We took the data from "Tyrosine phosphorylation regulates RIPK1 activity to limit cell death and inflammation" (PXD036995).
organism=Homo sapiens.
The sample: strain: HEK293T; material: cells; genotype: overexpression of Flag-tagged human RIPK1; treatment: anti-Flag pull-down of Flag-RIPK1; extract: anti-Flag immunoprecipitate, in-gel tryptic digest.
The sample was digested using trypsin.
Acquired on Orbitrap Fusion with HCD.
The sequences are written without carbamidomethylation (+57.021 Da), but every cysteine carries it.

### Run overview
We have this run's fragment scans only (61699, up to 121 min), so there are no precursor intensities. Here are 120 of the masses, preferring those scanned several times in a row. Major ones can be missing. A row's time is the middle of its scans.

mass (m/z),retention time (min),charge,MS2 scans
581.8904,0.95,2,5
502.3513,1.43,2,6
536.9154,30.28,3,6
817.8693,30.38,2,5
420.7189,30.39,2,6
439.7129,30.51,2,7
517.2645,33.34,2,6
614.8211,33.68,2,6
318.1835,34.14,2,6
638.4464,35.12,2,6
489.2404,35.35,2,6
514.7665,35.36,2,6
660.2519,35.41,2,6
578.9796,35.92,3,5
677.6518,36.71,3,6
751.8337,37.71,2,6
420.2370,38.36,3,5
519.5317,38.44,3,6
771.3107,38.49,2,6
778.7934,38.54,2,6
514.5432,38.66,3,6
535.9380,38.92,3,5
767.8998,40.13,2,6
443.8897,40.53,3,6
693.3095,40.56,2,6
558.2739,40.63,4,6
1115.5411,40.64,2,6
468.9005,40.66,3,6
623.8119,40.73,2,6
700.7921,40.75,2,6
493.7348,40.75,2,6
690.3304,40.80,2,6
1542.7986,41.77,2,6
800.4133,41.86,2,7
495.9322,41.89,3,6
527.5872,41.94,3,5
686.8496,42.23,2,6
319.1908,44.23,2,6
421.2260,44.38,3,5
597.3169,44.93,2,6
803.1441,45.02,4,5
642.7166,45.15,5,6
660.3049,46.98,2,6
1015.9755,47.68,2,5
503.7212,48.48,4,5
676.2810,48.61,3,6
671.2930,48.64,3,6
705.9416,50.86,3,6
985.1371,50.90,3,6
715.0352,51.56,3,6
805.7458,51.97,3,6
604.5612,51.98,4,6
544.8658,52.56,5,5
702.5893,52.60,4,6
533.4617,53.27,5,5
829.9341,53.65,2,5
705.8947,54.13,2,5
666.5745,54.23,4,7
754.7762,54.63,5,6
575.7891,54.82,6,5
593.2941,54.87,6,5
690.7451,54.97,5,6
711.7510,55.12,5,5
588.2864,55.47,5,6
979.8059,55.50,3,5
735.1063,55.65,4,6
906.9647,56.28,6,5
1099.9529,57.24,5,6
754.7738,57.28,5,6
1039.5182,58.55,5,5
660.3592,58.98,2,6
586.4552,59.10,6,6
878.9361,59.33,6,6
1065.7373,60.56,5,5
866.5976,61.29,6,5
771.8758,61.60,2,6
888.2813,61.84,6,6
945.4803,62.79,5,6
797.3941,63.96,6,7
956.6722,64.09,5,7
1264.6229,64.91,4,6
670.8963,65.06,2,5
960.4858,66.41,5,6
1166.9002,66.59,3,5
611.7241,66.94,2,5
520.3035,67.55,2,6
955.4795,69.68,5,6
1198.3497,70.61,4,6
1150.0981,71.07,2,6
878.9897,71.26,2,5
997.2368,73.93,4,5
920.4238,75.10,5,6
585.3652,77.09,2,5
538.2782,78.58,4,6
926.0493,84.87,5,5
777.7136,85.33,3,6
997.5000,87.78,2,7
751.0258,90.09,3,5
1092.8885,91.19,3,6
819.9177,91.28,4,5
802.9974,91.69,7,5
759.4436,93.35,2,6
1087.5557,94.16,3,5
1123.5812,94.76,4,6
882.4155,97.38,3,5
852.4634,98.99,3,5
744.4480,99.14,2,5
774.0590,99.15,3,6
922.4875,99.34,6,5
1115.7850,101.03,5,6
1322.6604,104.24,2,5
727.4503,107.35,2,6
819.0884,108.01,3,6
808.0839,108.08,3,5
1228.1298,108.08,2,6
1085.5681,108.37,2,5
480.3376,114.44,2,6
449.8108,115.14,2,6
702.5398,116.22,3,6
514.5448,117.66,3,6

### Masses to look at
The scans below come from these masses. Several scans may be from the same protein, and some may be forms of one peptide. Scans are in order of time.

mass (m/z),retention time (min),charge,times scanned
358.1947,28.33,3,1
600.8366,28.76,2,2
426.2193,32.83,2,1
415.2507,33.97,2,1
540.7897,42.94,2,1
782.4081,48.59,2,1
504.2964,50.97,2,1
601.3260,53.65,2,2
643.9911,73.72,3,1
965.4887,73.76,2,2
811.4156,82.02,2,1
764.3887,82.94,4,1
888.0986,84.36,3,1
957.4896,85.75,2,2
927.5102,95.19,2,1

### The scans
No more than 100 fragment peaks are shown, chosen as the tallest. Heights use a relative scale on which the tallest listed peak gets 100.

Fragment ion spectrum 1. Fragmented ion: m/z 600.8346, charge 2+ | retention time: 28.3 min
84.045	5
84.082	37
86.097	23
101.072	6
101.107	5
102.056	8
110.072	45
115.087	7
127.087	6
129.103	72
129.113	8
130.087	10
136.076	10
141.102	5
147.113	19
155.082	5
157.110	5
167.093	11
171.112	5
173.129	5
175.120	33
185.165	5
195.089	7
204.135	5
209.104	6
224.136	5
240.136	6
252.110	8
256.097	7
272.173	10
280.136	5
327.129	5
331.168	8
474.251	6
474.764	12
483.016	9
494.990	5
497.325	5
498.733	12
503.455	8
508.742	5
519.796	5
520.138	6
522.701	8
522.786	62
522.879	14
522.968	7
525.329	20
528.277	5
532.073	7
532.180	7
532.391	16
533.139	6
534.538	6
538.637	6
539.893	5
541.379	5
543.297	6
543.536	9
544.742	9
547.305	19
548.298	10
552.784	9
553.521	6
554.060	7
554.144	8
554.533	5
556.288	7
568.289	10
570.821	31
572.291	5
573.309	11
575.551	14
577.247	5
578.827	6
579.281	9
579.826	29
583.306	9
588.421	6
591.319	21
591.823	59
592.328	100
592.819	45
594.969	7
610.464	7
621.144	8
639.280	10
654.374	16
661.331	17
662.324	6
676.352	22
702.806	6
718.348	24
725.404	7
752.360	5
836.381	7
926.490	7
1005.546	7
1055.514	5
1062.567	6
Interpretation: KFRDEPRPR - 95%
Source protein: Probable proline--tRNA ligase, mitochondrial (PARS2, Q7L3T8)
Peak annotations:
175.12,y1 +R
272.17,y2 +P
525.33,y4 +PR
654.37,y5 +E
547.31,b4
676.35,b5 +E
157.11,y1-H2O
528.28,y8-NH3 2+
101.11,a1
592.33,prec-NH3 2+
84.05,Imm-E-H2O
84.08,Imm-K-NH3
102.06,Imm-E
129.11,Imm-R

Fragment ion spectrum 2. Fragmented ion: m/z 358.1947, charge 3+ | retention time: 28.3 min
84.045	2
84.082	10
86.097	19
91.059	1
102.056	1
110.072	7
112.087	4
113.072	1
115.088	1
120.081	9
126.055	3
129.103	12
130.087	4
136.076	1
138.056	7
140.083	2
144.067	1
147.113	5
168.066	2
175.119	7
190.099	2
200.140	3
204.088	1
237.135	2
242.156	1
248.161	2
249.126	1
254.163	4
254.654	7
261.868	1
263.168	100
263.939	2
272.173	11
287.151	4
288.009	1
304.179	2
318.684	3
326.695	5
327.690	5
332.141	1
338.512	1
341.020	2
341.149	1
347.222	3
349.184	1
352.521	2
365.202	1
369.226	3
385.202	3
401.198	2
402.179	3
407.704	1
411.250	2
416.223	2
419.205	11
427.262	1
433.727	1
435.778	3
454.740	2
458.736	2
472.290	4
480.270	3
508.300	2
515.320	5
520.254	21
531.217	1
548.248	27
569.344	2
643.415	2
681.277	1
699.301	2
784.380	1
Relative to scan 1, this peptide measures about 128.09 Da lighter. Recurring here: scan 1's y1 and y2. Moved by the same mass: that scan's b4 to 419.21 (b3 here), b5 to 548.25 (b4 here).
Interpretation: FRDEPRPR - 99%
Source protein: Probable proline--tRNA ligase, mitochondrial (PARS2, Q7L3T8)
Peak annotations:
175.12,y1 +R
272.17,y2 +P
263.17,y4 2+ +PR
327.69,y5 2+ +E
385.20,y6 2+ +D
304.18,b2 +FR
419.21,b3 +D
548.25,b4 +E
254.16,y2-H2O
411.25,y3-NH3
508.30,y4-NH3
254.65,y4-NH3 2+
318.68,y5-H2O 2+
454.74,y7-NH3 2+
287.15,b2-NH3
402.18,b3-NH3
531.22,b4-NH3
784.38,b6-NH3
520.25,a4
352.52,prec-NH3 3+
84.05,Imm-E-H2O
102.06,Imm-E
112.09,Imm-R-NH3
120.08,Imm-F

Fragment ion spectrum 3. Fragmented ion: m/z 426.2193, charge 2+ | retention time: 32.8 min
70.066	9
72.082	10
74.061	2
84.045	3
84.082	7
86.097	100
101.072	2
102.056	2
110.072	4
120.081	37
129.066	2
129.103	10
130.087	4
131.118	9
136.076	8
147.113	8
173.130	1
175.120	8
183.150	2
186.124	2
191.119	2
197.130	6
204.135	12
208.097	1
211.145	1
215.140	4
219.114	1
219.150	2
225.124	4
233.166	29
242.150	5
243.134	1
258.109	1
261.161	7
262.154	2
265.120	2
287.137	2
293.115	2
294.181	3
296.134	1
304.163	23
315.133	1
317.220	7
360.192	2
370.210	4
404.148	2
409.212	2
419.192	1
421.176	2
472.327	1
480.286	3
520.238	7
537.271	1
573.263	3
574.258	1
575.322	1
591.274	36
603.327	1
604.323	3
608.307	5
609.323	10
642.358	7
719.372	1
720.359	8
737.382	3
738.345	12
Interpretation: LFATDER - 99%
Source protein: tRNA N6-adenosine threonylcarbamoyltransferase (OSGEP, Q9NPF4)
Peak annotations:
175.12,y1 +R
304.16,y2 +E
419.19,y3 +D
520.24,y4 +T
591.27,y5 +A
738.35,y6 +F
261.16,b2 +LF
287.14,y2-NH3
573.26,y5-H2O
233.17,a2
191.12,int FA-CO
219.11,int FA
74.06,Imm-T
84.05,Imm-E-H2O
86.10,Imm-L/I
102.06,Imm-E
120.08,Imm-F

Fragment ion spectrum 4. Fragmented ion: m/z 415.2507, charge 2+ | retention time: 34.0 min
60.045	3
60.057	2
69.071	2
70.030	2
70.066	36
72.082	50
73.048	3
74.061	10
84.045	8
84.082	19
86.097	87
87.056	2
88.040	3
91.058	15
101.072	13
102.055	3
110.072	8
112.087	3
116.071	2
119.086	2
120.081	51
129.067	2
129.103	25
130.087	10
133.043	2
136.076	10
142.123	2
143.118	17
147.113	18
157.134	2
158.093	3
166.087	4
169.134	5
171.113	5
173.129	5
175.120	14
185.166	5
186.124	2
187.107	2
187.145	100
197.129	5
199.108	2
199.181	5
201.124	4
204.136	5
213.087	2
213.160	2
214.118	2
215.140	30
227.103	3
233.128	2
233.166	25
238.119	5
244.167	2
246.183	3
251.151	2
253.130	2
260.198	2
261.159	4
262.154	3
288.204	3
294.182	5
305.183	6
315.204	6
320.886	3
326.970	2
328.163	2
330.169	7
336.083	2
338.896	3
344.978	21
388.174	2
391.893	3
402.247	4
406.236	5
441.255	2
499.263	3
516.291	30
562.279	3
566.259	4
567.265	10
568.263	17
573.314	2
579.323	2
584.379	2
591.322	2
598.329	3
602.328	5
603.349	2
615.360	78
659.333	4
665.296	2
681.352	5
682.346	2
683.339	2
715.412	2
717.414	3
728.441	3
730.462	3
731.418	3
Interpretation: TLVNNLR - 99%
Source protein: Kinetochore-associated protein 1 (KNTC1, P50748)
Peak annotations:
175.12,y1 +R
288.20,y2 +L
402.25,y3 +N
516.29,y4 +N
615.36,y5 +V
728.44,y6 +L
215.14,b2 +TL
158.09,y1-NH3
499.26,y4-NH3
598.33,y5-NH3
197.13,b2-H2O
74.06,a1
187.15,a2
185.17,int LV-CO
186.12,int VN-CO
213.16,int LV
214.12,int VN
328.16,int VNN
72.08,Imm-V
86.10,Imm-L/I
87.06,Imm-N
112.09,Imm-R-NH3

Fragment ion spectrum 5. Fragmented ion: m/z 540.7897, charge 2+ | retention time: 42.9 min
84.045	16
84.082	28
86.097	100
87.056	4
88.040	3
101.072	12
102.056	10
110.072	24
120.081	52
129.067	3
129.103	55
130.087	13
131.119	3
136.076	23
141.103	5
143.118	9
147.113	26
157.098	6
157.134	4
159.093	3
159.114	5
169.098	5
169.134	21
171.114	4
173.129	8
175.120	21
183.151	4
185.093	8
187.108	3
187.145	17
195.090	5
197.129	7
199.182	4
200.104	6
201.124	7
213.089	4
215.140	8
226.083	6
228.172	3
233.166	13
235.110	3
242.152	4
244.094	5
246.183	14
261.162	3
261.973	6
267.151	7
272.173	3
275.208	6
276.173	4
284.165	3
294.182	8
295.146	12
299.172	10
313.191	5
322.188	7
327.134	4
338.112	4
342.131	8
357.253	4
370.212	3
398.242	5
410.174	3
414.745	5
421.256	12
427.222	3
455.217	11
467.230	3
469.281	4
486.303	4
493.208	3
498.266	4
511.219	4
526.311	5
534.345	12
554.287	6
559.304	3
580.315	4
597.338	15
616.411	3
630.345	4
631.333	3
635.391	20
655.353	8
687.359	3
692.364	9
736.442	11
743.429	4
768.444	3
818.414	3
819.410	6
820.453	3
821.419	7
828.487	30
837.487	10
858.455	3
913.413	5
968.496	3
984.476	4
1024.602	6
Interpretation: ENTTTIVFR - 99%
Source protein: Kinetochore-associated protein 1 (KNTC1, P50748)
Peak annotations:
175.12,y1 +R
322.19,y2 +F
421.26,y3 +V
534.35,y4 +I
635.39,y5 +T
736.44,y6 +T
837.49,y7 +T
244.09,b2 +EN
820.45,y7-NH3
226.08,b2-H2O
327.13,b3-H2O
102.06,a1
84.05,Imm-E-H2O
86.10,Imm-L/I
87.06,Imm-N
120.08,Imm-F

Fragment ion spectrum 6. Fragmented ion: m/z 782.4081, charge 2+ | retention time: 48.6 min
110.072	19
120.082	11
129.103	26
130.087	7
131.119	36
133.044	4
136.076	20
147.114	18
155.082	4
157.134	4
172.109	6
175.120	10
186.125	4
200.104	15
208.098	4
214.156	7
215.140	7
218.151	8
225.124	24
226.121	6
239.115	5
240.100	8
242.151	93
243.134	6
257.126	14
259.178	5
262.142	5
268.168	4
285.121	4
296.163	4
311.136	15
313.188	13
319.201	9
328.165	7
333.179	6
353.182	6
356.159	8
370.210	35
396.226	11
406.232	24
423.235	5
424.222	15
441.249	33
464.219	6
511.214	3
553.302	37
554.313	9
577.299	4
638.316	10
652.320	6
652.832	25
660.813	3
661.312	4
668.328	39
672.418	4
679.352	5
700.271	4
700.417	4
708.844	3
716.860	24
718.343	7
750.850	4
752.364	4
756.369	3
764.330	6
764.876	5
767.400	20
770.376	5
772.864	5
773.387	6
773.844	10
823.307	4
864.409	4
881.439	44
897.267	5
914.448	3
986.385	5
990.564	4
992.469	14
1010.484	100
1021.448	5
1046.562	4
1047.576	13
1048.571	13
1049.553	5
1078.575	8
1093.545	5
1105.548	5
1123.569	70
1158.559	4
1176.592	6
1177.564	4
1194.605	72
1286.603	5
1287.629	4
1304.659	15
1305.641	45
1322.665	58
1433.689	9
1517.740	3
Interpretation: IQQAIENVDFSTAK - 99%
Source protein: Kinetochore-associated protein 1 (KNTC1, P50748)
Peak annotations:
147.11,y1 +K
218.15,y2 +A
319.20,y3 +T
406.23,y4 +S
553.30,y5 +F
668.33,y6 +D
767.40,y7 +V
881.44,y8 +N
1010.48,y9 +E
1123.57,y10 +I
1194.61,y11 +A
1322.67,y12 +Q
242.15,b2 +IQ
370.21,b3 +Q
441.25,b4 +A
129.10,y1-H2O
130.09,y1-NH3
864.41,y8-NH3
992.47,y9-H2O
1105.55,y10-H2O
1176.59,y11-H2O
1304.66,y12-H2O
1305.64,y12-NH3
652.83,y12-H2O 2+
1433.69,y13-NH3
716.86,y13-H2O 2+
225.12,b2-NH3
353.18,b3-NH3
423.24,b4-H2O
424.22,b4-NH3
214.16,a2
172.11,int QA-CO
200.10,int QA
215.14,int IE-CO
243.13,int IE
257.13,int QQ
313.19,int QAI
328.17,int QQA
120.08,Imm-F

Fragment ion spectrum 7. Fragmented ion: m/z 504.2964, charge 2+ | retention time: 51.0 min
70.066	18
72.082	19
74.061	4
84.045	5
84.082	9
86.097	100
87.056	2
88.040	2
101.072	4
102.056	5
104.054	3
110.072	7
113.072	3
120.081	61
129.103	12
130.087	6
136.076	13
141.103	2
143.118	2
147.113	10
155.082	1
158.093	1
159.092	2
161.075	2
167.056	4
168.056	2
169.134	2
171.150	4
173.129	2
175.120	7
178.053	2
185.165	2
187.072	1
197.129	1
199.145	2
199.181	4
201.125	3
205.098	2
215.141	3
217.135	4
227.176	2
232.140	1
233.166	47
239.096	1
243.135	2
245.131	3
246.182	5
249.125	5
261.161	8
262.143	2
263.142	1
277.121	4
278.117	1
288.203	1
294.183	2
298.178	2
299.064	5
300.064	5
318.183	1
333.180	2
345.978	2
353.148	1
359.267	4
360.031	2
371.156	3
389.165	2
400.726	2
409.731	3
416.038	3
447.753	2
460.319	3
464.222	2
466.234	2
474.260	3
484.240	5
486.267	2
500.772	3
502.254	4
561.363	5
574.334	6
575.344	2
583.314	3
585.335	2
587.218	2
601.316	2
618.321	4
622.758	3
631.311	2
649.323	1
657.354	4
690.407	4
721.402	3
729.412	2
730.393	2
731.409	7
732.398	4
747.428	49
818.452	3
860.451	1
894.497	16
Interpretation: LFGETTLVK - 99%
Source protein: Kinetochore-associated protein 1 (KNTC1, P50748)
Peak annotations:
147.11,y1 +K
246.18,y2 +V
359.27,y3 +L
460.32,y4 +T
561.36,y5 +T
690.41,y6 +E
747.43,y7 +G
894.50,y8 +F
447.75,y8 2+
261.16,b2 +LF
318.18,b3 +G
649.32,b6 +ETT
129.10,y1-H2O
130.09,y1-NH3
729.41,y7-H2O
631.31,b6-H2O
233.17,a2
187.07,int GE
197.13,int TL-H2O
205.10,int FG
215.14,int TL
389.17,int GETT
72.08,Imm-V
74.06,Imm-T
84.05,Imm-E-H2O
84.08,Imm-K-NH3
86.10,Imm-L/I
102.06,Imm-E
120.08,Imm-F

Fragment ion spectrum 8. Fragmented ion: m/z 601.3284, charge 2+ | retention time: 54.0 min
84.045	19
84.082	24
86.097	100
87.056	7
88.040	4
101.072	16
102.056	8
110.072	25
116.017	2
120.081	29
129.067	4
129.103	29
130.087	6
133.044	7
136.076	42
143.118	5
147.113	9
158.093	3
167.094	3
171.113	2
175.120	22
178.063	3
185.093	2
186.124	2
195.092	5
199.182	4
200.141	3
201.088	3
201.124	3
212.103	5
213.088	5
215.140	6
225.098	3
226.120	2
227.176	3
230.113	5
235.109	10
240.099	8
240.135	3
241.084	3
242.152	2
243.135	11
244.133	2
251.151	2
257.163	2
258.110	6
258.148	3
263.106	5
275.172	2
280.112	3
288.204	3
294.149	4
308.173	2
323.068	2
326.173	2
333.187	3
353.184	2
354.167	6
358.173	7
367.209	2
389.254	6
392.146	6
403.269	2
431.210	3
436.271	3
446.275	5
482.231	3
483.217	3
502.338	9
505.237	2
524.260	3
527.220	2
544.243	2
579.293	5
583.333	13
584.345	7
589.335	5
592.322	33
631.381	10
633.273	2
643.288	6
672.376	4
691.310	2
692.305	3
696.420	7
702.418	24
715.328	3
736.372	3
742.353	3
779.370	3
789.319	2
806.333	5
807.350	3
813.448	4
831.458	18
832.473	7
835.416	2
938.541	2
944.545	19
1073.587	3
Interpretation: QELEAELTLR - 99%
Source protein: Kinetochore-associated protein 1 (KNTC1, P50748)
Peak annotations:
175.12,y1 +R
288.20,y2 +L
389.25,y3 +T
502.34,y4 +L
631.38,y5 +E
702.42,y6 +A
831.46,y7 +E
944.55,y8 +L
1073.59,y9 +E
258.11,b2 +QE
158.09,y1-NH3
813.45,y7-H2O
240.10,b2-H2O
241.08,b2-NH3
353.18,b3-H2O
354.17,b3-NH3
482.23,b4-H2O
101.07,a1
230.11,a2
592.32,prec-H2O 2+
84.05,Imm-E-H2O
86.10,Imm-L/I
102.06,Imm-E

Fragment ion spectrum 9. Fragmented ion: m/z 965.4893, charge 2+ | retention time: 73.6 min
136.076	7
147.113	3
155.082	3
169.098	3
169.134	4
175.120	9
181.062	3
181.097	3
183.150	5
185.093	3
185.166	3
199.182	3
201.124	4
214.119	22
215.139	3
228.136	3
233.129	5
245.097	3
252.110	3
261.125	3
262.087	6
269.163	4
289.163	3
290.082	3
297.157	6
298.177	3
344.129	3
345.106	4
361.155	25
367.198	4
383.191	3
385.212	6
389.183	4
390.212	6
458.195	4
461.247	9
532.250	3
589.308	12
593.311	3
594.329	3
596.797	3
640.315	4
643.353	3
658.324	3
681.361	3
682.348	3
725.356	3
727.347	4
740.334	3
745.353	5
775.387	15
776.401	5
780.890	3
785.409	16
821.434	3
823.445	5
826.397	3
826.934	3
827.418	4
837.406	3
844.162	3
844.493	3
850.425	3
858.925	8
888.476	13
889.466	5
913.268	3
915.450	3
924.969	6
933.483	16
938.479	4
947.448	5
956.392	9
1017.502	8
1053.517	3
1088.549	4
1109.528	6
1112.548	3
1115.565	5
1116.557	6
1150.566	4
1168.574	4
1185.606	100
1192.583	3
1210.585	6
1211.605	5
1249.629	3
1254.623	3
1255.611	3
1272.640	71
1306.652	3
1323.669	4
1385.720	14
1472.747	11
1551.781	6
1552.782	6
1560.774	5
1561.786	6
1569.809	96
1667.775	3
Interpretation: VNM[Oxidation]PSLSPAELWQATNR - 99%
Source protein: Probable proline--tRNA ligase, mitochondrial (PARS2, Q7L3T8)
Peak annotations:
175.12,y1 +R
289.16,y2 +N
390.21,y3 +T
461.25,y4 +A
589.31,y5 +Q
775.39,y6 +W
888.48,y7 +L
1017.50,y8 +E
1088.55,y9 +A
1185.61,y10 +P
593.31,y10 2+
1272.64,y11 +S
1385.72,y12 +L
1472.75,y13 +S
1569.81,y14 +P
785.41,y14 2+
858.93,y15 2+ +M[Oxidation]
214.12,b2 +VN
361.16,b3 +M[Oxidation]
658.32,b6 +PSL
745.35,b7 +S
1168.57,y10-NH3
1254.62,y11-H2O
1255.61,y11-NH3
1551.78,y14-H2O
1552.78,y14-NH3
776.40,y14-H2O 2+
297.16,b3-CH4SO
344.13,b3-NH3
594.33,b6-CH4SO
640.32,b6-H2O
681.36,b7-CH4SO
727.35,b7-H2O
933.48,prec-CH4SO 2+
169.10,int PA
185.09,int PS
201.12,int SL
245.10,int M[Oxidation]P
262.09,int NM[Oxidation]
298.18,int PSL
385.21,int PSLS

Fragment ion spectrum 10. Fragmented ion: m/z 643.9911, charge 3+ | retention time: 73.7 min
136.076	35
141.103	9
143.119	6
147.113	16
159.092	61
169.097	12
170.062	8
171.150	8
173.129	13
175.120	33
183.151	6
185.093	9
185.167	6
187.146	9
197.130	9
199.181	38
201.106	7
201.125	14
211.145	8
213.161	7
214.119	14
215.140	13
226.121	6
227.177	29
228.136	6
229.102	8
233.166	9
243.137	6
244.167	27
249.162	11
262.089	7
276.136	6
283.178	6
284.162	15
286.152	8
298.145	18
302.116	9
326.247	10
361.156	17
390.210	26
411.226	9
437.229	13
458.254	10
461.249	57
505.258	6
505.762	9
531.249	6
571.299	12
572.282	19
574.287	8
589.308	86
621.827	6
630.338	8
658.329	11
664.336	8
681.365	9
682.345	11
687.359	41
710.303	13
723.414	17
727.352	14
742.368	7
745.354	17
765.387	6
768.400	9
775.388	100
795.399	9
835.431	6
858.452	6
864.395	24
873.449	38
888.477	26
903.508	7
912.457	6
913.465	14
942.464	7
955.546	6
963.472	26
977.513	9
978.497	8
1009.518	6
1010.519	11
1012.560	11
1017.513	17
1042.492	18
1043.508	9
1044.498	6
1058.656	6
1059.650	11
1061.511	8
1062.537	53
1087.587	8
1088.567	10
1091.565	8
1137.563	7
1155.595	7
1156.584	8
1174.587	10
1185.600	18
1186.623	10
The same neutral mass as scan 9, at another charge and at about the same time. Shared peaks include that scan's y3, y4, y5, y6, y7, y8, y9 and y10.
Interpretation: VNM[Oxidation]PSLSPAELWQATNR - 99%
Source protein: Probable proline--tRNA ligase, mitochondrial (PARS2, Q7L3T8)
Peak annotations:
175.12,y1 +R
390.21,y3 +TN
461.25,y4 +A
589.31,y5 +Q
775.39,y6 +W
888.48,y7 +L
1017.51,y8 +E
1088.57,y9 +A
1185.60,y10 +P
214.12,b2 +VN
361.16,b3 +M[Oxidation]
658.33,b6 +PSL
745.35,b7 +S
1042.49,b10 +PAE
571.30,y5-H2O
572.28,y5-NH3
286.15,y5-H2O 2+
727.35,b7-H2O
978.50,b10-CH4SO
1137.56,b11-H2O
411.23,int PAEL
159.09,Imm-W

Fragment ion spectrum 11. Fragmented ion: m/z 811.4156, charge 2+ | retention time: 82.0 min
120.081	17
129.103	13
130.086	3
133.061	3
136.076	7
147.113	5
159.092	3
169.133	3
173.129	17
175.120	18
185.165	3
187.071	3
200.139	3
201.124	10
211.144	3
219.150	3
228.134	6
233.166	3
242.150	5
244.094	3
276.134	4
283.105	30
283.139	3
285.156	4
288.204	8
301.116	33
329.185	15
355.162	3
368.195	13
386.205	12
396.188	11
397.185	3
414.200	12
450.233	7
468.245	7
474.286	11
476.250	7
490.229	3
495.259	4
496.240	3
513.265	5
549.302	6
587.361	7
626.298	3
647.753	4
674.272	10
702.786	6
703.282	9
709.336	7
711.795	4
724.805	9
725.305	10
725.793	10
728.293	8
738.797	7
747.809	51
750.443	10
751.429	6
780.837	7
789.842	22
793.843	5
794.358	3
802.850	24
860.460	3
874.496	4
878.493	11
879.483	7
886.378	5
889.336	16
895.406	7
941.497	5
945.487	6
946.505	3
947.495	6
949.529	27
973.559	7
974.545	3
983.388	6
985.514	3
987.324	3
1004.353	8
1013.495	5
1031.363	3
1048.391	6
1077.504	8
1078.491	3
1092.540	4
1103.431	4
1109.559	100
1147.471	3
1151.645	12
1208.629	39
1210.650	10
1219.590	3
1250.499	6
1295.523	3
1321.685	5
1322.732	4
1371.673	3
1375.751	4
Interpretation: EGNLVCAQYLWLR - 99%
Source protein: Kinetochore-associated protein 1 (KNTC1, P50748)
Peak annotations:
175.12,y1 +R
288.20,y2 +L
474.29,y3 +W
587.36,y4 +L
878.49,y6 +QY
949.53,y7 +A
1109.56,y8 +C
1208.63,y9 +V
187.07,b2 +EG
301.12,b3 +N
414.20,b4 +L
513.27,b5 +V
1092.54,y8-NH3
283.11,b3-H2O
396.19,b4-H2O
495.26,b5-H2O
496.24,b5-NH3
386.21,a4
285.16,int GNL
476.25,int AQYL
136.08,Imm-Y
159.09,Imm-W

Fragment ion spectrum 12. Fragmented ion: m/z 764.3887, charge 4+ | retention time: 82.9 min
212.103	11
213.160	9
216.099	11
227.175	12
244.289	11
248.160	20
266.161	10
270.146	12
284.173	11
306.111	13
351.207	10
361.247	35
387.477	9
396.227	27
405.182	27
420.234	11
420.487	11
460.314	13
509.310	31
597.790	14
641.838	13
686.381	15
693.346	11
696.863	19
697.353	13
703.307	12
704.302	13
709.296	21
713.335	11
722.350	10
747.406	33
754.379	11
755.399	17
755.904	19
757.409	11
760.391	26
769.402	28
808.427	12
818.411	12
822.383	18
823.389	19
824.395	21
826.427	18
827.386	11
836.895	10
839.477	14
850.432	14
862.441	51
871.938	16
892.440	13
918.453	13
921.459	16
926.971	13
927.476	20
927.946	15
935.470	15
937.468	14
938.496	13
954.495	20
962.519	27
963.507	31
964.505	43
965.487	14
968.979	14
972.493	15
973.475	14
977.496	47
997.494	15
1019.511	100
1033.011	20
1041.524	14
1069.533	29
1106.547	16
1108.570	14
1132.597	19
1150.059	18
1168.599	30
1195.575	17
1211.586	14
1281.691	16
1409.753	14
Interpretation: LALSSVDASEQTEWQQLVDDAKENLHK - 99%
Source protein: Kinetochore-associated protein 1 (KNTC1, P50748)
Peak annotations:
284.17,y2 +HK
839.48,y7
420.23,y7 2+
954.50,y8 +D
1069.53,y9 +D
1168.60,y10 +V
1281.69,y11 +L
1409.75,y12 +Q
769.40,y13 2+ +Q
862.44,y14 2+ +W
926.97,y15 2+ +E
977.50,y16 2+ +T
1041.52,y17 2+ +Q
686.38,b7
757.41,b8 +A
973.48,b10 +SE
266.16,y2-H2O
937.47,y8-NH3
696.86,y12-NH3 2+
760.39,y13-H2O 2+
918.45,y15-NH3 2+
968.98,y16-NH3 2+
1033.01,y17-NH3 2+
826.43,b9-H2O
927.48,y15 2+ isotope

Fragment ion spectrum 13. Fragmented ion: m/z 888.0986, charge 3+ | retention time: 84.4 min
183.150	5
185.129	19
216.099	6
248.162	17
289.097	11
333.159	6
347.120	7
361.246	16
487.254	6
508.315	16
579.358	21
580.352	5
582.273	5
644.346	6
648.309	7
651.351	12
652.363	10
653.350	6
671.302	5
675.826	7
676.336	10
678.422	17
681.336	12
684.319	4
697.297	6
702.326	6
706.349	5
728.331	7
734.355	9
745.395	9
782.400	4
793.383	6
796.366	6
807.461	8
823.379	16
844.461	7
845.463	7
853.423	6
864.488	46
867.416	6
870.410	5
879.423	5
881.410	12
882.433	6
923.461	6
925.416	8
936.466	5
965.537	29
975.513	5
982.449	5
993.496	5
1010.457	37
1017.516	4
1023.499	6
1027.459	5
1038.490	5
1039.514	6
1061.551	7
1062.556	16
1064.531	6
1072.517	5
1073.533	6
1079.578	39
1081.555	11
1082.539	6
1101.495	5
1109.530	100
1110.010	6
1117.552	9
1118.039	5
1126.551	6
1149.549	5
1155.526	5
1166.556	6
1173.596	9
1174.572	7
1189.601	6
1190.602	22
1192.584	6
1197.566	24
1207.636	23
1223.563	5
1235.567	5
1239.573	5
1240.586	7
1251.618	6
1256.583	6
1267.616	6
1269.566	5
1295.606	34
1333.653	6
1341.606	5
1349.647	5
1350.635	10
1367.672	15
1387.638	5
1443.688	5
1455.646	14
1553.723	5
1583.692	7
Interpretation: ALEDPAHFEVWCQNTGEVAFLTK - 99%
Source protein: Probable proline--tRNA ligase, mitochondrial (PARS2, Q7L3T8)
Peak annotations:
248.16,y2 +TK
361.25,y3 +L
508.32,y4 +F
579.36,y5 +A
678.42,y6 +V
807.46,y7 +E
864.49,y8 +G
965.54,y9 +T
1079.58,y10 +N
1207.64,y11 +Q
1367.67,y12 +C
1553.72,y13 +W
1117.55,y19 2+
1239.57,y21 2+ +ED
185.13,b2 +AL
734.36,b7
881.41,b8 +F
1010.46,b9 +E
1109.53,b10 +V
1295.61,b11 +W
648.31,b11 2+
1455.65,b12 +C
728.33,b12 2+
1583.69,b13 +Q
1061.55,y10-H2O
1062.56,y10-NH3
1190.60,y11-NH3
1349.65,y12-H2O
1350.64,y12-NH3
675.83,y12-NH3 2+
1166.56,y20-NH3 2+
853.42,a8
1267.62,a11
882.43,prec-NH3 3+
216.10,int NT
289.10,int CQ
347.12,int WC
582.27,int PAHFE
681.34,int PAHFEV

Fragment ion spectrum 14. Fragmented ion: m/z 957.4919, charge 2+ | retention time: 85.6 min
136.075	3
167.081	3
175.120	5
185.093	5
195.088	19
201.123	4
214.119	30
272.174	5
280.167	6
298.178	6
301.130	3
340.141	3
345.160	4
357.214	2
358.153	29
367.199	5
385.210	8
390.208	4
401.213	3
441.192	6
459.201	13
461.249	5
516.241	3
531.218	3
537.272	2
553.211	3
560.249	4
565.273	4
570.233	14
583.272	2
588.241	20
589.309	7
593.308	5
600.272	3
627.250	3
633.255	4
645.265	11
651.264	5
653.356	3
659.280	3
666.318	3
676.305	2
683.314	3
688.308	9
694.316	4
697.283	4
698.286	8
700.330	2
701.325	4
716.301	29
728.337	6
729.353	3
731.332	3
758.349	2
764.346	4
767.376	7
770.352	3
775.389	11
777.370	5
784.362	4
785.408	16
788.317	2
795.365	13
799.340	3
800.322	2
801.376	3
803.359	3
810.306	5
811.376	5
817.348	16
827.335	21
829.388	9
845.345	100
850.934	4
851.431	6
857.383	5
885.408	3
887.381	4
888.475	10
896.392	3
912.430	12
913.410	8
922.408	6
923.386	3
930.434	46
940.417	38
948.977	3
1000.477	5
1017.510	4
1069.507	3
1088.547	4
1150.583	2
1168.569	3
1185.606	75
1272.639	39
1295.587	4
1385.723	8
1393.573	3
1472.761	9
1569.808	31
Relative to scan 10, this peptide measures about 15.98 Da lighter. Shared peaks include scan 10's y3, y4, y5, y6, y7, y8, y9 and y10.
Interpretation: VNMPSLSPAELWQATNR - 99%
Source protein: Probable proline--tRNA ligase, mitochondrial (PARS2, Q7L3T8)
Peak annotations:
175.12,y1 +R
390.21,y3 +TN
461.25,y4 +A
589.31,y5 +Q
775.39,y6 +W
888.48,y7 +L
1017.51,y8 +E
1088.55,y9 +A
1185.61,y10 +P
593.31,y10 2+
1272.64,y11 +S
1385.72,y12 +L
1472.76,y13 +S
1569.81,y14 +P
785.41,y14 2+
850.93,y15 2+ +M
214.12,b2 +VN
345.16,b3 +M
1168.57,y10-NH3
948.98,prec-NH3 2+
280.17,int PSL-H2O
298.18,int PSL
385.21,int PSLS
851.43,y15 2+ isotope

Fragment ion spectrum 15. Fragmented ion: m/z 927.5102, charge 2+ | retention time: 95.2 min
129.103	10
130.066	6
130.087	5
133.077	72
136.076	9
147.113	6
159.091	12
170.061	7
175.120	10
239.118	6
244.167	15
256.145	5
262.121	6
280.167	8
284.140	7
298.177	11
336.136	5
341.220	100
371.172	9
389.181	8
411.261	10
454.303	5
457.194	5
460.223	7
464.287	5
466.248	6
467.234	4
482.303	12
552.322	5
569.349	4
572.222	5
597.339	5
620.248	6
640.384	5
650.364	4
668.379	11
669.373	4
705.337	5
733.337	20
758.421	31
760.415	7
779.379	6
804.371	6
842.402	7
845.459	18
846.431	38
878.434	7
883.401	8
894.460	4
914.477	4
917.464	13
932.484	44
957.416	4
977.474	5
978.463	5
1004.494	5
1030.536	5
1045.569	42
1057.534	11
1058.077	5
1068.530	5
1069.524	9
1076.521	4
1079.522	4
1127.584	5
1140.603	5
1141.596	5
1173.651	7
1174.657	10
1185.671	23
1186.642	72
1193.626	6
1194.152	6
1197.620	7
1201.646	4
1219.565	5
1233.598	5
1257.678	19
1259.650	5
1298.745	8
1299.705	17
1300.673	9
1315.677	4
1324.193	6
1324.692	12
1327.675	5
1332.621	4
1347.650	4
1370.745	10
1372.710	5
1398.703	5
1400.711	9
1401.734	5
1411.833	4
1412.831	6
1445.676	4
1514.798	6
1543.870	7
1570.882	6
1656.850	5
Interpretation: WPSLLAPYQACLIPPK - 99%
Source protein: Probable proline--tRNA ligase, mitochondrial (PARS2, Q7L3T8)
Peak annotations:
147.11,y1 +K
244.17,y2 +P
341.22,y3 +P
454.30,y4 +I
1186.64,y10
1257.68,y11 +A
1370.75,y12 +L
1570.88,y14 +SL
284.14,b2 +WP
371.17,b3 +S
597.34,b5 +LL
668.38,b6 +A
1127.58,b10
1400.71,b12 +CL
129.10,y1-H2O
130.09,y1-NH3
466.25,b4-H2O
650.36,b6-H2O
256.15,a2
569.35,a5
640.38,a6
1372.71,a12
280.17,int PSL-H2O
298.18,int PSL
389.18,int PYQ
411.26,int PSLL
460.22,int APYQ
620.25,int PYQAC
733.34,int PYQACL
136.08,Imm-Y
159.09,Imm-W

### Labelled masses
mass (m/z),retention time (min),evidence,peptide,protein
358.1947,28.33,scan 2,FRDEPRPR,PARS2
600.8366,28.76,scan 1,KFRDEPRPR,PARS2
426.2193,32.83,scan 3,LFATDER,OSGEP
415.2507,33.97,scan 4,TLVNNLR,KNTC1
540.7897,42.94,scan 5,ENTTTIVFR,KNTC1
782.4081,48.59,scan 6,IQQAIENVDFSTAK,KNTC1
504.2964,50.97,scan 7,LFGETTLVK,KNTC1
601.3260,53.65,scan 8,QELEAELTLR,KNTC1
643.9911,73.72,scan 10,VNM[Oxidation]PSLSPAELWQATNR,PARS2
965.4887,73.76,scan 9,VNM[Oxidation]PSLSPAELWQATNR,PARS2
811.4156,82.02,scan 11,EGNLVCAQYLWLR,KNTC1
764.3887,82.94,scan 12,LALSSVDASEQTEWQQLVDDAKENLHK,KNTC1
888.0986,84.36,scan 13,ALEDPAHFEVWCQNTGEVAFLTK,PARS2
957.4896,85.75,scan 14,VNMPSLSPAELWQATNR,PARS2
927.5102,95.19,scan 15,WPSLLAPYQACLIPPK,PARS2

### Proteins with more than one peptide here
- Scans 1, 2, 9, 10, 13, 14 and 15: 5 peptides of Probable proline--tRNA ligase, mitochondrial (PARS2, Q7L3T8). These scans cover residues 117-133, 187-195, 363-378 and 440-462 of its 475 residues.
- Scans 4, 5, 6, 7, 8, 11 and 12: 7 peptides of Kinetochore-associated protein 1 (KNTC1, P50748). These scans cover residues 172-185, 438-464, 558-570, 687-693, 714-722, 1064-1073 and 1299-1307 of its 2209 residues.